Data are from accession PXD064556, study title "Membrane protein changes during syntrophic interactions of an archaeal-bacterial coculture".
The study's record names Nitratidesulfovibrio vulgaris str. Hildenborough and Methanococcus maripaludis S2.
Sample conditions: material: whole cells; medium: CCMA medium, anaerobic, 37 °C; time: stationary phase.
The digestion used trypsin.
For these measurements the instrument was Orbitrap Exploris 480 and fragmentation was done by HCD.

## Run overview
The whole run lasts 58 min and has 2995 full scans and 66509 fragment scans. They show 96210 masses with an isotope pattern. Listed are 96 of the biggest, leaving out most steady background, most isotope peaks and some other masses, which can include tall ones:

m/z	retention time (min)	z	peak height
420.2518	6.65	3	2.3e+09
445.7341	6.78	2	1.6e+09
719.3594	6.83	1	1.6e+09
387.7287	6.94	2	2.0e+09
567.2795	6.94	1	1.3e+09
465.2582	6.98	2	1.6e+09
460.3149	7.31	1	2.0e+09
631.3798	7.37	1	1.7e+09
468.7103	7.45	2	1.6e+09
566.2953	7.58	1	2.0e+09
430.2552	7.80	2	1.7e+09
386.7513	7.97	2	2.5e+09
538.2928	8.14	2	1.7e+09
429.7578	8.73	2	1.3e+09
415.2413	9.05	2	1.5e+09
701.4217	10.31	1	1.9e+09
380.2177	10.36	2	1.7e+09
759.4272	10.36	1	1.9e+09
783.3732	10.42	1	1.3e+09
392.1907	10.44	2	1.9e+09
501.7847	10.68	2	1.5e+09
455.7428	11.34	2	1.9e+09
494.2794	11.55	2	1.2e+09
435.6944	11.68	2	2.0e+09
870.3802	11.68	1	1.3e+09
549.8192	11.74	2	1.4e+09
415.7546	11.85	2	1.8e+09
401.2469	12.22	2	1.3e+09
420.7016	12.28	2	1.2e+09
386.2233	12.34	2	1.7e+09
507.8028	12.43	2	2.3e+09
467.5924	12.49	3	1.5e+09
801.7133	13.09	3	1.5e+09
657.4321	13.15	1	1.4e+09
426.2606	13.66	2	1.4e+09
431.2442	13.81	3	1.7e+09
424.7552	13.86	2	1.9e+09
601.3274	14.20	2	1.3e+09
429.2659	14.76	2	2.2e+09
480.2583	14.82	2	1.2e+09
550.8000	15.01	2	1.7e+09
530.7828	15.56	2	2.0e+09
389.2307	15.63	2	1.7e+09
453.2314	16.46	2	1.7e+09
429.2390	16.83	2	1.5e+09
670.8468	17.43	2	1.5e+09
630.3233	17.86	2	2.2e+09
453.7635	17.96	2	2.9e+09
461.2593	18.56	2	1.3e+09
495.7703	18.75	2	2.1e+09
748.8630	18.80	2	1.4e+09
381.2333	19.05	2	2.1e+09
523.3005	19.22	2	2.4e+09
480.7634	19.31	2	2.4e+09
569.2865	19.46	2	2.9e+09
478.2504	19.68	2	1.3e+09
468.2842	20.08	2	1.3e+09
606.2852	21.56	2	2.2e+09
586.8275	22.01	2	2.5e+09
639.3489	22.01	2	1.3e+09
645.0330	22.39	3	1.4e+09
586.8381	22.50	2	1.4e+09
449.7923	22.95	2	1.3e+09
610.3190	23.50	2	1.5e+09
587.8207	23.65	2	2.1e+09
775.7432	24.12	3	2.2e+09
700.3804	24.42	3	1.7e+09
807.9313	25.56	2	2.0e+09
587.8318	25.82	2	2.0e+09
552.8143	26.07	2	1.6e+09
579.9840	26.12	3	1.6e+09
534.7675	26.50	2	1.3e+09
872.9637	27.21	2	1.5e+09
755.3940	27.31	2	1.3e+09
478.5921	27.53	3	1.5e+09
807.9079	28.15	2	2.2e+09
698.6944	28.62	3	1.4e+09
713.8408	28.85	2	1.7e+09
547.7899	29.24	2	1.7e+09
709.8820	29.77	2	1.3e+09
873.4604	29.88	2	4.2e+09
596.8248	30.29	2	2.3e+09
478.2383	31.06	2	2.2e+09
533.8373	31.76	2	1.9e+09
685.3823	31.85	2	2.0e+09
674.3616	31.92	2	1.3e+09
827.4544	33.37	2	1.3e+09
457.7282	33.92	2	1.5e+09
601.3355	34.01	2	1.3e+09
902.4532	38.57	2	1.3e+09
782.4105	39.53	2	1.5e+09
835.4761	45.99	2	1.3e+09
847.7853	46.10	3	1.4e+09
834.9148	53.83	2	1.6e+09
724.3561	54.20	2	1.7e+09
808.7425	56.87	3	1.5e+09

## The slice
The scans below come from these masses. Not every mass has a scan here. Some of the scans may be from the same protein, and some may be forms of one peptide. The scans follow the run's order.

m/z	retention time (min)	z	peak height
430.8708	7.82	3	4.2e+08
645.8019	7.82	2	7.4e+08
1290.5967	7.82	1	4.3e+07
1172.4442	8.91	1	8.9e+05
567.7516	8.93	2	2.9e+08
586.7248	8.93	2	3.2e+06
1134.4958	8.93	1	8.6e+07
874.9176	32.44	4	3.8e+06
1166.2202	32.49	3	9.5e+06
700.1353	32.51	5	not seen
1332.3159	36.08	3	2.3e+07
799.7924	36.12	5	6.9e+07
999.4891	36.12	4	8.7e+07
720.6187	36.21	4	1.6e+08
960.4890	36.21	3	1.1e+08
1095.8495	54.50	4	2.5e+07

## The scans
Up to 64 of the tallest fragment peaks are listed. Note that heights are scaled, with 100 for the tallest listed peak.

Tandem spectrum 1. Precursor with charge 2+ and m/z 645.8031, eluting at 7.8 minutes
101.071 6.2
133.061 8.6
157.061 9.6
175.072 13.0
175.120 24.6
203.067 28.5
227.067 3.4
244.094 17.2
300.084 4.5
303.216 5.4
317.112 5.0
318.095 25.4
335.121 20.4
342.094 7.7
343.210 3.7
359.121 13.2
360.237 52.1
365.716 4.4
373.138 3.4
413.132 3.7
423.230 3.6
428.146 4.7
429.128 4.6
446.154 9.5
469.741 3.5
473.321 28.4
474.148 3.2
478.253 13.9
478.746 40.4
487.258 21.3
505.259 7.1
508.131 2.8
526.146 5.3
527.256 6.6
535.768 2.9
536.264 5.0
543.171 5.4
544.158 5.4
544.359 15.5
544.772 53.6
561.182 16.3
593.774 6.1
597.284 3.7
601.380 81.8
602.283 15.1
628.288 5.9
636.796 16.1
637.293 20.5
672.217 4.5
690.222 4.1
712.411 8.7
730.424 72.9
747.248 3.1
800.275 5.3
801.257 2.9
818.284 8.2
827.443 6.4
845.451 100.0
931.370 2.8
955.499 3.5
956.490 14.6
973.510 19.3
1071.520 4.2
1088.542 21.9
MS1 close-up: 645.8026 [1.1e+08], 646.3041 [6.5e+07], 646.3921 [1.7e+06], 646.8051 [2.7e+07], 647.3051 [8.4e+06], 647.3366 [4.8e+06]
Putative peptide: SDDQDEGAIGKR (99%)
Source protein: Adenylate kinase (adk, Q72AR0, Nitratidesulfovibrio vulgaris)
Fragment matches:
845.451	y8
601.380	y6
730.424	y7
544.772	y10 2+
360.237	y3
478.746	y9-NH3 2+
203.067	b2
473.321	y4
318.095	b3
175.120	y1
1088.542	y10
487.258	y9 2+
637.293	parent-NH3 2+
973.510	y9
244.094	int(DQ)
561.182	b5
636.796	parent-H2O 2+
544.359	y5
602.283	y11 2+
956.490	y9-NH3
478.253	y9-H2O 2+
359.121	int(DDQ)
175.072	a2
446.154	b4
712.411	y7-H2O
818.284	b8
827.443	y8-H2O
101.071	immonium Q
593.774	y11-NH3 2+
303.216	y2
543.171	b5-H2O
544.158	b5-NH3
800.275	b8-H2O
536.264	y10-NH3 2+
428.146	b4-H2O
429.128	b4-NH3
672.217	b6-H2O
300.084	b3-H2O
365.716	y7 2+
1071.520	y10-NH3
690.222	b6
343.210	y3-NH3
423.230	y8 2+
955.499	y9-H2O
373.138	int(QDE)
474.148	int(DDQD)
747.248	b7
535.768	y10-H2O 2+
801.257	b8-NH3
931.370	b9

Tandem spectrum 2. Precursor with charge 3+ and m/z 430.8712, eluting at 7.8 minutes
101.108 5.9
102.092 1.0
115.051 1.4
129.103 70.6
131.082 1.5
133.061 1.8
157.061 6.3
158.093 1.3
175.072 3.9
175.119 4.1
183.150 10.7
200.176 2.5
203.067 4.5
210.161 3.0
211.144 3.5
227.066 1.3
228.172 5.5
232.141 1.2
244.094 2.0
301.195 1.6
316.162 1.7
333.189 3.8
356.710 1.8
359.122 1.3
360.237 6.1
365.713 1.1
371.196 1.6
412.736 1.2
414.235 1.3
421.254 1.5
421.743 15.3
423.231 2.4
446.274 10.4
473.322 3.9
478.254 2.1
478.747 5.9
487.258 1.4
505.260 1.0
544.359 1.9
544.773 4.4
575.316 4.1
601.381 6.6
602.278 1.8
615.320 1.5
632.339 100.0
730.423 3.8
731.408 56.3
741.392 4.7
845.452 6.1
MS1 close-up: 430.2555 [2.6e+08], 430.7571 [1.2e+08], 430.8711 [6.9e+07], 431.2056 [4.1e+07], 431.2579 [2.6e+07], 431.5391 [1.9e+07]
Same neutral mass as scan 1, at another charge and at about the same time. Recurring here: that scan's y5, y6, y7, y7 2+, y8, y8 2+, y9 2+ and y10 2+.
Putative peptide: SDDQDEGAIGKR (99%)
Source protein: Adenylate kinase (adk, Q72AR0, Nitratidesulfovibrio vulgaris)
Fragment matches:
601.381	y6
845.452	y8
360.237	y3
478.747	y9-NH3 2+
101.108	immonium K
203.067	b2
544.773	y10 2+
175.119	y1
473.322	y4
175.072	a2
730.423	y7
423.231	y8 2+
478.254	y9-H2O 2+
544.359	y5
356.710	y7-H2O 2+
301.195	y6 2+
487.258	y9 2+
158.093	y1-NH3
365.713	y7 2+
Likely co-fragmented peptide: KVGEITGR, charge 2, m/z 430.25; its peaks: b2 228.172, y2 232.141, y3 333.189, b4 414.235, y4 446.274, y5 575.316, y6 632.339, y7 731.408

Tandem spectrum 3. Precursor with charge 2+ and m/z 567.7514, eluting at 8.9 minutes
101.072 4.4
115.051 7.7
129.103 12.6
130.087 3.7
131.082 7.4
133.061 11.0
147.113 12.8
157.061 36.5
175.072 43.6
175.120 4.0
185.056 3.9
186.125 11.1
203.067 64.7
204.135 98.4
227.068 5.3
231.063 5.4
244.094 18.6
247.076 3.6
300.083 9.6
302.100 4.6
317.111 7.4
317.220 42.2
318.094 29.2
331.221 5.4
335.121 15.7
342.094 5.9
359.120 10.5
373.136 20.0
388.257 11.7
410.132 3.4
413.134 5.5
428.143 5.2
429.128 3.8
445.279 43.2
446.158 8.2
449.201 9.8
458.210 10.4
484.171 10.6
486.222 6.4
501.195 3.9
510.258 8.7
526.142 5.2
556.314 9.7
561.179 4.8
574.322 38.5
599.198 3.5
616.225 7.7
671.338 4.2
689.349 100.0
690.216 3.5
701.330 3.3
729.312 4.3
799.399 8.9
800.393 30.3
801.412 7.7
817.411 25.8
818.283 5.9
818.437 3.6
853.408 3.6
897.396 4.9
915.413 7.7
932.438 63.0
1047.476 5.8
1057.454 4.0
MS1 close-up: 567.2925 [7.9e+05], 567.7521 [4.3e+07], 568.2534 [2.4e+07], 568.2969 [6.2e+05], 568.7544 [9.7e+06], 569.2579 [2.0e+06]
Against scan 1, the neutral mass is about 156.10 Da lighter. The peaks in common include that scan's b2, b3, b4, b5 and b8. Shifted by that mass: scan 1's y2 to 147.113 (y1 here), y3 to 204.135 (y2 here), y4 to 317.220 (y3 here), y5 to 388.257 (y4 here), y6 to 445.279 (y5 here).
Putative peptide: SDDQDEGAIGK (99%)
Source protein: Adenylate kinase (adk, Q72AR0, Nitratidesulfovibrio vulgaris)
Fragment matches:
689.349	y7
204.135	y2
203.067	b2
932.438	y9
175.072	a2
445.279	y5
317.220	y3
574.322	y6
318.094	b3
817.411	y8
373.136	int(QDE)
244.094	int(DQ)
147.113	y1
129.103	y1-H2O
388.257	y4
186.125	y2-H2O
359.120	int(DDQ)
458.210	y9-NH3 2+
556.314	y6-H2O
300.083	b3-H2O
799.399	y8-H2O
446.158	b4
915.413	y9-NH3
818.283	b8
231.063	int(DD)
428.143	b4-H2O
561.179	b5
302.100	int(DEG)
101.072	immonium Q
671.338	y7-H2O
185.056	b2-H2O
429.128	b4-NH3
130.087	y1-NH3

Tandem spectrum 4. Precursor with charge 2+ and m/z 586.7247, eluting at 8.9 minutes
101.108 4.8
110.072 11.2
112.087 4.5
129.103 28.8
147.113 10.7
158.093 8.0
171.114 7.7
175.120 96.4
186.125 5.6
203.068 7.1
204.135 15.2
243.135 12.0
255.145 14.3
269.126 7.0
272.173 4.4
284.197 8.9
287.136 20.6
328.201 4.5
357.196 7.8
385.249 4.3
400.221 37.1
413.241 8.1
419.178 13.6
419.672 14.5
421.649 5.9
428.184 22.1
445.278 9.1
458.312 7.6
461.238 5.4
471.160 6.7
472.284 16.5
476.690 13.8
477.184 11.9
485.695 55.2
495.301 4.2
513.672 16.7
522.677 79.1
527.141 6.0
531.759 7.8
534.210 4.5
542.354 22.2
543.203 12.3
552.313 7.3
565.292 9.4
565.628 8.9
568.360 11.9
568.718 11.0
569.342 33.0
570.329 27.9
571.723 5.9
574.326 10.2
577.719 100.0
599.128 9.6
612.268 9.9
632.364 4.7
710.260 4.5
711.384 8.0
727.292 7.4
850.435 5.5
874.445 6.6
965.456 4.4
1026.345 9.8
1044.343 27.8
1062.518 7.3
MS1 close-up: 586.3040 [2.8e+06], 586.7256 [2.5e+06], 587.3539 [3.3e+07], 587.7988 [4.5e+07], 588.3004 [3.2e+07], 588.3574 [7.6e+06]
Compared with scan 3, the neutral mass is about 37.95 Da heavier. The peaks in common include that scan's b2, y1, y2, y5 and y6. Moved by the same mass: that scan's b5 to 599.128, y7 to 727.292.
Putative peptide: SDDQDEGAIGK with a calcium ion in place of two protons (+37.947 Da) (unlocalised) (90%)
Source protein: Adenylate kinase (adk, Q72AR0, Nitratidesulfovibrio vulgaris)
Fragment matches:
577.719	parent-H2O 2+
485.695	y9 2+
129.103	y1-H2O
428.184	y8 2+
204.135	y2
419.672	y8-NH3 2+
476.690	y9-H2O 2+
419.178	y8-H2O 2+
543.203	y10 2+
477.184	y9-NH3 2+
147.113	y1
574.326	y6
1026.345	b10
599.128	b5
445.278	y5
727.292	y7
203.068	b2
186.125	y2-H2O
101.108	immonium K
534.210	y10-H2O 2+
710.260	y7-NH3

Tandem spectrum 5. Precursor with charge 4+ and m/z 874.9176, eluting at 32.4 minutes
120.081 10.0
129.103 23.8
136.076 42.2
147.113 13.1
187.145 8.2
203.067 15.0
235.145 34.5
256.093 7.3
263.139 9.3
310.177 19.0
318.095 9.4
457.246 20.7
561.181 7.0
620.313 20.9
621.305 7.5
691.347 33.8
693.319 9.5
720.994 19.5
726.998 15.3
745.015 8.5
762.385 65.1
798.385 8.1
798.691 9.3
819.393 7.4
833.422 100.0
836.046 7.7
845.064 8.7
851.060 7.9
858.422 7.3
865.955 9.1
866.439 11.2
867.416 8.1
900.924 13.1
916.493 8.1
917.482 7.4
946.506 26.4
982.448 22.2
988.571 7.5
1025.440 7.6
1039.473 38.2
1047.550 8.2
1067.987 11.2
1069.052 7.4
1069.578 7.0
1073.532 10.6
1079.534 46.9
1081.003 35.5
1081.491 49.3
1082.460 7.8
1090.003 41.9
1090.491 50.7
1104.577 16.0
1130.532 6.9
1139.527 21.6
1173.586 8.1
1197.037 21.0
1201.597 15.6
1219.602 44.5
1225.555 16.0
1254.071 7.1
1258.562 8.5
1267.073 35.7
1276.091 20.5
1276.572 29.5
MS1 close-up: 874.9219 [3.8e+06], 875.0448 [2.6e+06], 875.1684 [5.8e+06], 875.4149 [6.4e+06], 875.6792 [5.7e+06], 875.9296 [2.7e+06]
Against scan 1, the neutral mass is about 2206.05 Da heavier. The peaks in common include scan 1's b2, b3 and b5.
Putative peptide: SDDQDEGAIGKRHDIYYNTVDGTLAAAYFYK (99%)
Source protein: Adenylate kinase (adk, Q72AR0, Nitratidesulfovibrio vulgaris)
Fragment matches:
833.422	y7
762.385	y6
1081.491	b19-NH3 2+
1219.602	y11
136.076	immonium Y
1090.003	b19 2+
1039.473	b18 2+
1267.073	b23-H2O 2+
1081.003	b19-H2O 2+
691.347	y5
946.506	y8
129.103	y1-H2O
982.448	b17 2+
1139.527	b20 2+
1197.037	b21 2+
620.313	y4
457.246	y3
1276.091	b23 2+
310.177	y2
1104.577	y10
1225.555	b22 2+
1201.597	y11-H2O
726.998	b19 3+
203.067	b2
900.924	b16 2+
147.113	y1
120.081	immonium F
693.319	b18 3+
318.095	b3
1047.550	y9
851.060	b23 3+
819.393	b15 2+
917.482	y24 3+
561.181	b5
1130.532	b20-H2O 2+

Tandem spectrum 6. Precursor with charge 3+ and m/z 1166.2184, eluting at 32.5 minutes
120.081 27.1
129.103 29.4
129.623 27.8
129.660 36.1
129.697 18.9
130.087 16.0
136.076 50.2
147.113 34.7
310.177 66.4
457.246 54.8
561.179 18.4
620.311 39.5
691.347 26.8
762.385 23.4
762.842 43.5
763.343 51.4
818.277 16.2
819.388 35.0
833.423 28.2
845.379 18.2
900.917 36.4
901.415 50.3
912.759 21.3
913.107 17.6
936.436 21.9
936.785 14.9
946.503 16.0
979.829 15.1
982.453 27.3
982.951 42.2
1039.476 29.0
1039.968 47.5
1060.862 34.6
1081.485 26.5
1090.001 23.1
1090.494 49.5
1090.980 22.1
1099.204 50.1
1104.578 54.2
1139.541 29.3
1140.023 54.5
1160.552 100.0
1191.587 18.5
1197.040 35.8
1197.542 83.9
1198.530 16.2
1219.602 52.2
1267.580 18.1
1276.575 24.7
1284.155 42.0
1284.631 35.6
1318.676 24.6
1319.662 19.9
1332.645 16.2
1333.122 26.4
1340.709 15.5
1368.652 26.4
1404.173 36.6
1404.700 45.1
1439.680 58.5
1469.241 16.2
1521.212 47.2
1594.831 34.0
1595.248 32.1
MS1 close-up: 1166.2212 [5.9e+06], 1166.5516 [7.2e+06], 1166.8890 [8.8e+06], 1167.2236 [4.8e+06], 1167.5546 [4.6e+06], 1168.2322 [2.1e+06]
The same neutral mass as scan 5, at another charge and at about the same time. Recurring here: that scan's y3, y4, y5, y6, y7, y8, y10 and y11.
Putative peptide: SDDQDEGAIGKRHDIYYNTVDGTLAAAYFYK (99%)
Source protein: Adenylate kinase (adk, Q72AR0, Nitratidesulfovibrio vulgaris)
Fragment matches:
1160.552	parent-NH3 3+
1197.542	b21 2+ 13C
310.177	y2
457.246	y3
1104.578	y10
1219.602	y11
763.343	b14 2+ 13C
901.415	b16 2+ 13C
136.076	immonium Y
1090.494	b19 2+ 13C
1039.968	b18 2+ 13C
762.842	b14 2+
982.951	b17 2+ 13C
620.311	y4
900.917	b16 2+
1197.040	b21 2+
819.388	b15 2+
147.113	y1
129.103	y1-H2O
1139.541	b20 2+
1039.476	b18 2+
833.423	y7
982.453	b17 2+
120.081	immonium F
691.347	y5
1081.485	b19-NH3 2+
1318.676	y12
762.385	y6
1090.001	b19 2+
561.179	b5
1267.580	b23-NH3 2+
818.277	b8
130.087	y1-NH3
946.503	y8

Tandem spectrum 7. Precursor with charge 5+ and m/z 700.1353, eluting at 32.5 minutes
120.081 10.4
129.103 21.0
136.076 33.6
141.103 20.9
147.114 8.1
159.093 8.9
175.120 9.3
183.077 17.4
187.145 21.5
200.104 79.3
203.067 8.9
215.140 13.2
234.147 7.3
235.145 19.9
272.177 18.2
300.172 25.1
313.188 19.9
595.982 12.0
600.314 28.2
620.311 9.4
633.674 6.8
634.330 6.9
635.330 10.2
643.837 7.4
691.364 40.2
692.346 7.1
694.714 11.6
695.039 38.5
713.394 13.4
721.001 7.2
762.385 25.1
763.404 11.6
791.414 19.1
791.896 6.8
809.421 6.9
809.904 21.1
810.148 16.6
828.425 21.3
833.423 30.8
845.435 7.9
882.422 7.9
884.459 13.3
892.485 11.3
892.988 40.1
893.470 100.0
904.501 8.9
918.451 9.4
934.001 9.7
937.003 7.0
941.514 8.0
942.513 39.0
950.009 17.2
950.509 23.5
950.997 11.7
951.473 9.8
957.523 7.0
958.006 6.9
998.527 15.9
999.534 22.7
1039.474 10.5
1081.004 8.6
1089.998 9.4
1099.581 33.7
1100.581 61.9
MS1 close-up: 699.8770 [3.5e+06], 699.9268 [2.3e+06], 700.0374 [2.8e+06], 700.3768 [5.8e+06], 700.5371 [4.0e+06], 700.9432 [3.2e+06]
Same neutral mass as scan 5, in a different charge state and at about the same time. Shared peaks include that scan's b2, b18 2+, b19 2+, y1, y4, y6 and y7.
Putative peptide: SDDQDEGAIGKRHDIYYNTVDGTLAAAYFYK (60%)
Source protein: Adenylate kinase (adk, Q72AR0, Nitratidesulfovibrio vulgaris), if the peptide is right
Fragment matches:
136.076	immonium Y
833.423	y7
762.385	y6
129.103	y1-H2O
1039.474	b18 2+
120.081	immonium F
620.311	y4
1089.998	b19 2+
203.067	b2
147.114	y1
Likely co-fragmented peptide: IWTGLDLPAEGAR, charge 2, m/z 699.88; its peaks: y1 175.120, b2 300.172, y6 600.314, y7 713.394, y8 828.425, y9 941.514, y10 998.527, y11 1099.581

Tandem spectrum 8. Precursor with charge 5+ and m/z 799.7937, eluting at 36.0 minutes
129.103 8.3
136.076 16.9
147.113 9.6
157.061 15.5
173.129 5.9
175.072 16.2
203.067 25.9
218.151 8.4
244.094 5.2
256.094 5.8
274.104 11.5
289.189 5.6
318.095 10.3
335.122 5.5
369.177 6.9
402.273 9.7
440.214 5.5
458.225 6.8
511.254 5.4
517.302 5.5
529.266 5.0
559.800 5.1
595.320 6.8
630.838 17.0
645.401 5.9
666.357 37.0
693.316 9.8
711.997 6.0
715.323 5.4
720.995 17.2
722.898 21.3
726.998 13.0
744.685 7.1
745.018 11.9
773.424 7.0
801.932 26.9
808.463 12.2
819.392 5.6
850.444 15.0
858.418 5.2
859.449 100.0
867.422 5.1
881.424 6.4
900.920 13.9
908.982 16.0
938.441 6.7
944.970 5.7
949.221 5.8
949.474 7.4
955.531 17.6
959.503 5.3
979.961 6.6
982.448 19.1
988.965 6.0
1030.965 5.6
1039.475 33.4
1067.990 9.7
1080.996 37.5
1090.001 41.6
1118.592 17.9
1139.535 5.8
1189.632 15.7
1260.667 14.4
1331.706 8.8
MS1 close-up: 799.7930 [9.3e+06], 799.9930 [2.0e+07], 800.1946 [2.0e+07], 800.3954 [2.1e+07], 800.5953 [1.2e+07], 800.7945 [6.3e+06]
Relative to scan 5, this peptide measures about 498.29 Da heavier. The peaks in common include scan 5's b16 2+, b17 2+, b18 2+, b18 3+, b19 2+, b19 3+, b20 2+ and y1. Moved by the same mass: that scan's y2 to 808.463 (y7 here), y3 to 955.531 (y8 here), y4 to 1118.592 (y9 here), y5 to 1189.632 (y10 here), y6 to 1260.667 (y11 here).
Putative peptide: SDDQDEGAIGKRHDIYYNTVDGTLAAAYFYKDLAAK (99%)
Source protein: Adenylate kinase (adk, Q72AR0, Nitratidesulfovibrio vulgaris)
Fragment matches:
859.449	y16 2+
1090.001	b19 2+
1080.996	b19-H2O 2+
666.357	y12 2+
1039.475	b18 2+
801.932	y15 2+
203.067	b2
722.898	y13 2+
982.448	b17 2+
1118.592	y9
955.531	y8
630.838	y11 2+
136.076	immonium Y
175.072	a2
908.982	y17 2+
1189.632	y10
850.444	y16-H2O 2+
1260.667	y11
900.920	b16 2+
726.998	b19 3+
808.463	y7
274.104	int(DGT)
318.095	b3
693.316	b18 3+
402.273	y4
147.113	y1
1331.706	y12
218.151	y2
129.103	y1-H2O
773.424	y14 2+
595.320	y10 2+
645.401	y6
1139.535	b20 2+
256.094	int(DGT-H2O)
289.189	y3
1030.965	b18-NH3 2+
517.302	y5
959.503	y18 2+
244.094	int(DQ)
559.800	y9 2+

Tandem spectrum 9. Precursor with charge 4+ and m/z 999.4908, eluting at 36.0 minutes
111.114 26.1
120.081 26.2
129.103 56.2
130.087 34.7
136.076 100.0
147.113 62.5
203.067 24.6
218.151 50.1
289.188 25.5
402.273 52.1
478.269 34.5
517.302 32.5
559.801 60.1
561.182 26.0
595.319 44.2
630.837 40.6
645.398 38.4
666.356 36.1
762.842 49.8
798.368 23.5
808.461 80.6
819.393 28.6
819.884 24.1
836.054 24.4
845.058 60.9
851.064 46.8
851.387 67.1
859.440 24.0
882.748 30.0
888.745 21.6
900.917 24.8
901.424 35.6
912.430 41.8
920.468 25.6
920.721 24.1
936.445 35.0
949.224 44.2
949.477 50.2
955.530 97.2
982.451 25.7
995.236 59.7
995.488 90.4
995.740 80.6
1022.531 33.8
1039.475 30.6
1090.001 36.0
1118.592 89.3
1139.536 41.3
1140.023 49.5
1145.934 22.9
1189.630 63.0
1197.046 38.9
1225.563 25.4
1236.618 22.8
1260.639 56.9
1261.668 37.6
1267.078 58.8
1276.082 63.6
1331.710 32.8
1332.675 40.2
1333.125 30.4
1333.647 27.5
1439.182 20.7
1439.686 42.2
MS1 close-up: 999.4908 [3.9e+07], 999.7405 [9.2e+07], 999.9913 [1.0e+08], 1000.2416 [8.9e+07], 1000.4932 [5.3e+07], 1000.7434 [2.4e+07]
Same neutral mass as scan 8, in a different charge state and at about the same time. The peaks in common include scan 8's y9, y9 2+, y10, y10 2+, y11 2+, y12, y12 2+ and y16 2+.
Putative peptide: SDDQDEGAIGKRHDIYYNTVDGTLAAAYFYKDLAAK (99%)
Source protein: Adenylate kinase (adk, Q72AR0, Nitratidesulfovibrio vulgaris)
Fragment matches:
136.076	immonium Y
955.530	y8
995.488	parent-NH3 4+ 13C
1118.592	y9
808.461	y7
995.740	parent-NH3 4+ 13C2
1276.082	b23 2+
1189.630	y10
147.113	y1
559.801	y9 2+
995.236	parent-NH3 4+
1267.078	b23-H2O 2+
129.103	y1-H2O
402.273	y4
218.151	y2
762.842	b14 2+
851.064	b23 3+
595.319	y10 2+
1439.686	b27 2+ 13C
912.430	b25 3+
1139.536	b20 2+
630.837	y11 2+
1197.046	b21 2+
645.398	y6
666.356	y12 2+
1090.001	b19 2+
901.424	b16 2+ 13C
130.087	y1-NH3
478.269	y8 2+
1331.710	y12
517.302	y5
1039.475	b18 2+
819.393	b15 2+
120.081	immonium F
561.182	b5
982.451	b17 2+
289.188	y3
1225.563	b22 2+
900.917	b16 2+
203.067	b2
859.440	y16 2+
798.368	b21 3+
888.745	b24 3+
1439.182	b27 2+

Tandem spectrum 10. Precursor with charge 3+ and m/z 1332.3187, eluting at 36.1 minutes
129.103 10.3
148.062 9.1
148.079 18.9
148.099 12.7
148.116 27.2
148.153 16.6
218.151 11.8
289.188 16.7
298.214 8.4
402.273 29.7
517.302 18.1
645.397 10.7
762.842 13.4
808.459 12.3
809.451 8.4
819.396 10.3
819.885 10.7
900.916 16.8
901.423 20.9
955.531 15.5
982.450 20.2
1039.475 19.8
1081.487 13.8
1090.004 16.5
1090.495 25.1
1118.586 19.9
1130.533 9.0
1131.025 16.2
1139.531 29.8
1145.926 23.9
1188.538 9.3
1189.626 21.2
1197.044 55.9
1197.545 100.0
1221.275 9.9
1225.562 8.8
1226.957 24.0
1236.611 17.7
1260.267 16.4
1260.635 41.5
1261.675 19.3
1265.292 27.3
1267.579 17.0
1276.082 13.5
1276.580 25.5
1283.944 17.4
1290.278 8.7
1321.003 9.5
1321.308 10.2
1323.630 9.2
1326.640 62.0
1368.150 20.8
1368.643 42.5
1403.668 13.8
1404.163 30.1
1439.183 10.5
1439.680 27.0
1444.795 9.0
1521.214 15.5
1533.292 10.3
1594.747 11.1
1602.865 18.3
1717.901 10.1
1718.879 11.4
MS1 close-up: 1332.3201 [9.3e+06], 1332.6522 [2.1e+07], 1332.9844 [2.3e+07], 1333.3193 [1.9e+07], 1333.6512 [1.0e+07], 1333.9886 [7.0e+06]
The same neutral mass as scan 9, in a different charge state and at about the same time. The peaks in common include scan 9's y3, y4, y5, y6, y7, y8, y9 and y10.
Putative peptide: SDDQDEGAIGKRHDIYYNTVDGTLAAAYFYKDLAAK (99%)
Source protein: Adenylate kinase (adk, Q72AR0, Nitratidesulfovibrio vulgaris)
Fragment matches:
1197.545	b21 2+ 13C
1326.640	parent-NH3 3+
1197.044	b21 2+
1368.643	b25 2+ 13C
1404.163	b26 2+ 13C
1139.531	b20 2+
402.273	y4
1439.680	b27 2+ 13C
1276.580	b23 2+ 13C
1189.626	y10
901.423	b16 2+ 13C
1368.150	b25 2+
982.450	b17 2+
1118.586	y9
1039.475	b18 2+
1602.865	y15
517.302	y5
1267.579	b23-NH3 2+
900.916	b16 2+
289.188	y3
1090.004	b19 2+
1131.025	b20-NH3 2+
955.531	y8
1081.487	b19-NH3 2+
1403.668	b26 2+
1276.082	b23 2+
762.842	b14 2+
808.459	y7
218.151	y2
645.397	y6
1439.183	b27 2+
819.396	b15 2+
129.103	y1-H2O
1717.901	y16
1188.538	b21-NH3 2+
1323.630	b24-H2O 2+
1444.795	y13
1130.533	b20-H2O 2+
1225.562	b22 2+

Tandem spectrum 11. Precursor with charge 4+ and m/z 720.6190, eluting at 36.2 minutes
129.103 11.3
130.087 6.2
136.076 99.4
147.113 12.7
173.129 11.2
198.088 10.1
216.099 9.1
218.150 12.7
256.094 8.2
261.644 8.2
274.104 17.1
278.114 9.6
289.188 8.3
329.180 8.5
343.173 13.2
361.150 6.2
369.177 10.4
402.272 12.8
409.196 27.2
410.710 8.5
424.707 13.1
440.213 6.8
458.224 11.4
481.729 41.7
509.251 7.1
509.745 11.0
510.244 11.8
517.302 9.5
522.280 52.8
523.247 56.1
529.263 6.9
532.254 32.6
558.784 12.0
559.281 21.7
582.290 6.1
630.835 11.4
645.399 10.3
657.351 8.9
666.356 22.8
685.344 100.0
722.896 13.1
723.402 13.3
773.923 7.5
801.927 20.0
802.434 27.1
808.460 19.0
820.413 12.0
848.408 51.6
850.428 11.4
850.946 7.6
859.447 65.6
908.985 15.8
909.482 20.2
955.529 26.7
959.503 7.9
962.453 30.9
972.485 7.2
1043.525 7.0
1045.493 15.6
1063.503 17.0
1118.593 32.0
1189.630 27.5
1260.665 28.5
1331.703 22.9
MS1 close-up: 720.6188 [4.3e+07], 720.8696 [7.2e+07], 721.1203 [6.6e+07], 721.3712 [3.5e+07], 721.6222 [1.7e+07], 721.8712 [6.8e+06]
Compared with scan 8, this peptide measures about 1115.49 Da lighter. Recurring here: scan 8's y11 2+, y12, y12 2+, y13 2+, y15 2+, y16 2+, y17 2+ and y18 2+. Moved by the same mass, divided by the ion's charge: that scan's b16 2+ to 343.173 (b5 2+ here), b17 2+ to 424.707 (b6 2+ here), b18 2+ to 481.729 (b7 2+ here), b19 2+ to 532.254 (b8 2+ here).
Putative peptide: RHDIYYNTVDGTLAAAYFYKDLAAK (99%)
Source protein: Adenylate kinase (adk, Q72AR0, Nitratidesulfovibrio vulgaris)
Fragment matches:
685.344	b5
136.076	immonium Y
859.447	y16 2+
523.247	b8-H2O 2+
522.280	b4
848.408	b6
481.729	b7 2+
532.254	b8 2+
1118.593	y9
962.453	b7
1260.665	y11
1189.630	y10
409.196	b3
802.434	y15 2+ 13C
955.529	y8
1331.703	y12
666.356	y12 2+
909.482	y17 2+ 13C
801.927	y15 2+
808.460	y7
274.104	int(DGT)
1063.503	b8
908.985	y17 2+
1045.493	b8-H2O
723.402	y13 2+ 13C
343.173	b5 2+
722.896	y13 2+
424.707	b6 2+
402.272	y4
218.150	y2
147.113	y1
820.413	a6
630.835	y11 2+
129.103	y1-H2O
645.399	y6
198.088	int(NT-H2O)
278.114	int(YN)
517.302	y5
216.099	int(NT)
657.351	y12-H2O 2+
289.188	y3
256.094	int(DGT-H2O)
261.644	b4 2+
959.503	y18 2+
130.087	y1-NH3

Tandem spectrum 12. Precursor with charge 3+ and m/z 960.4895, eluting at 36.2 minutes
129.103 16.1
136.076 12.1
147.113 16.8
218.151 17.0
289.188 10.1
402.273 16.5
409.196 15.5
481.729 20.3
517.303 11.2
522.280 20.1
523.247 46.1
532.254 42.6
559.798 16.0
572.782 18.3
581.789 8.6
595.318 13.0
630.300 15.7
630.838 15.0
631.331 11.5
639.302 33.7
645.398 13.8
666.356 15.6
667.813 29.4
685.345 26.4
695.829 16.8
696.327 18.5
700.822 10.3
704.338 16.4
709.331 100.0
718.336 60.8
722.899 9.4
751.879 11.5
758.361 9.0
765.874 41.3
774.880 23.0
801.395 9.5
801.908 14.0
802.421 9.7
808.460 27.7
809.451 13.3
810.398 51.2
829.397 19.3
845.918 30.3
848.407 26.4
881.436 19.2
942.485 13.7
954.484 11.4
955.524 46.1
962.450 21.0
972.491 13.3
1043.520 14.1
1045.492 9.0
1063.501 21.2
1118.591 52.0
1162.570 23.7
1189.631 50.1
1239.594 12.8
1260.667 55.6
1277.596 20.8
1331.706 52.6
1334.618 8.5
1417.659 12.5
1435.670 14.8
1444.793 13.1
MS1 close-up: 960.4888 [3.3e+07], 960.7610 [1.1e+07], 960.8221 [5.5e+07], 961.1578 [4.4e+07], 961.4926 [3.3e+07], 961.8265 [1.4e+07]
The same neutral mass as scan 11, at another charge and at about the same time. The peaks in common include that scan's y8, y9, y10, y11, y11 2+, y12, y12 2+ and y13 2+.
Putative peptide: RHDIYYNTVDGTLAAAYFYKDLAAK (99%)
Source protein: Adenylate kinase (adk, Q72AR0, Nitratidesulfovibrio vulgaris)
Fragment matches:
709.331	b12-H2O 2+
718.336	b12 2+
1260.667	y11
1331.706	y12
1118.591	y9
810.398	b14 2+
1189.631	y10
955.524	y8
523.247	b8-H2O 2+
532.254	b8 2+
765.874	b13-H2O 2+
639.302	b10 2+
845.918	b15 2+
667.813	b11 2+
808.460	y7
848.407	b6
685.345	b5
1162.570	b9
774.880	b13 2+
1063.501	b8
962.450	b7
1277.596	b10
481.729	b7 2+
522.280	b4
881.436	b16 2+
572.782	b9-H2O 2+
218.151	y2
147.113	y1
402.273	y4
129.103	y1-H2O
559.798	y9 2+
630.300	b10-H2O 2+
666.356	y12 2+
409.196	b3
630.838	y11 2+
1435.670	b12
645.398	y6
1444.793	y13
595.318	y10 2+
1239.594	b21 2+
1417.659	b12-H2O
136.076	immonium Y
954.484	parent-H2O 3+
517.303	y5
289.188	y3
801.395	b14-H2O 2+
722.899	y13 2+
1045.492	b8-H2O
581.789	b9 2+
1334.618	b11

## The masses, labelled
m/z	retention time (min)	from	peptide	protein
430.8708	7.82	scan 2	SDDQDEGAIGKR	adk
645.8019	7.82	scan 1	SDDQDEGAIGKR	adk
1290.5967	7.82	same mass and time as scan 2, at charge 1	SDDQDEGAIGKR	adk
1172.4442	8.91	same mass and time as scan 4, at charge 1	SDDQDEGAIGK with a calcium ion in place of two protons (+37.947 Da) (unlocalised)	adk
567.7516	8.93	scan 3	SDDQDEGAIGK	adk
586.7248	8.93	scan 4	SDDQDEGAIGK, carrying a calcium ion in place of two protons (+37.947 Da) at an undetermined site	adk
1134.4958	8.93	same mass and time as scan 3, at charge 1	SDDQDEGAIGK	adk
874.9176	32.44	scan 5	SDDQDEGAIGKRHDIYYNTVDGTLAAAYFYK	adk
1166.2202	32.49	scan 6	SDDQDEGAIGKRHDIYYNTVDGTLAAAYFYK	adk
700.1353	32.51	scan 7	SDDQDEGAIGKRHDIYYNTVDGTLAAAYFYK (uncertain)	adk, if the peptide is right
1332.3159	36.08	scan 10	SDDQDEGAIGKRHDIYYNTVDGTLAAAYFYKDLAAK	adk
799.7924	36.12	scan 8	SDDQDEGAIGKRHDIYYNTVDGTLAAAYFYKDLAAK	adk
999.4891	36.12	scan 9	SDDQDEGAIGKRHDIYYNTVDGTLAAAYFYKDLAAK	adk
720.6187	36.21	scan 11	RHDIYYNTVDGTLAAAYFYKDLAAK	adk
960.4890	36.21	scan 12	RHDIYYNTVDGTLAAAYFYKDLAAK	adk
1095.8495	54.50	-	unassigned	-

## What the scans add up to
- Scans 1, 2, 3, 4, 5, 6, 8, 9, 10, 11 and 12: 5 peptides of Adenylate kinase (adk, Q72AR0, Nitratidesulfovibrio vulgaris). These scans cover residues 162-197 of its 223 residues. Scan 7 may belong here too.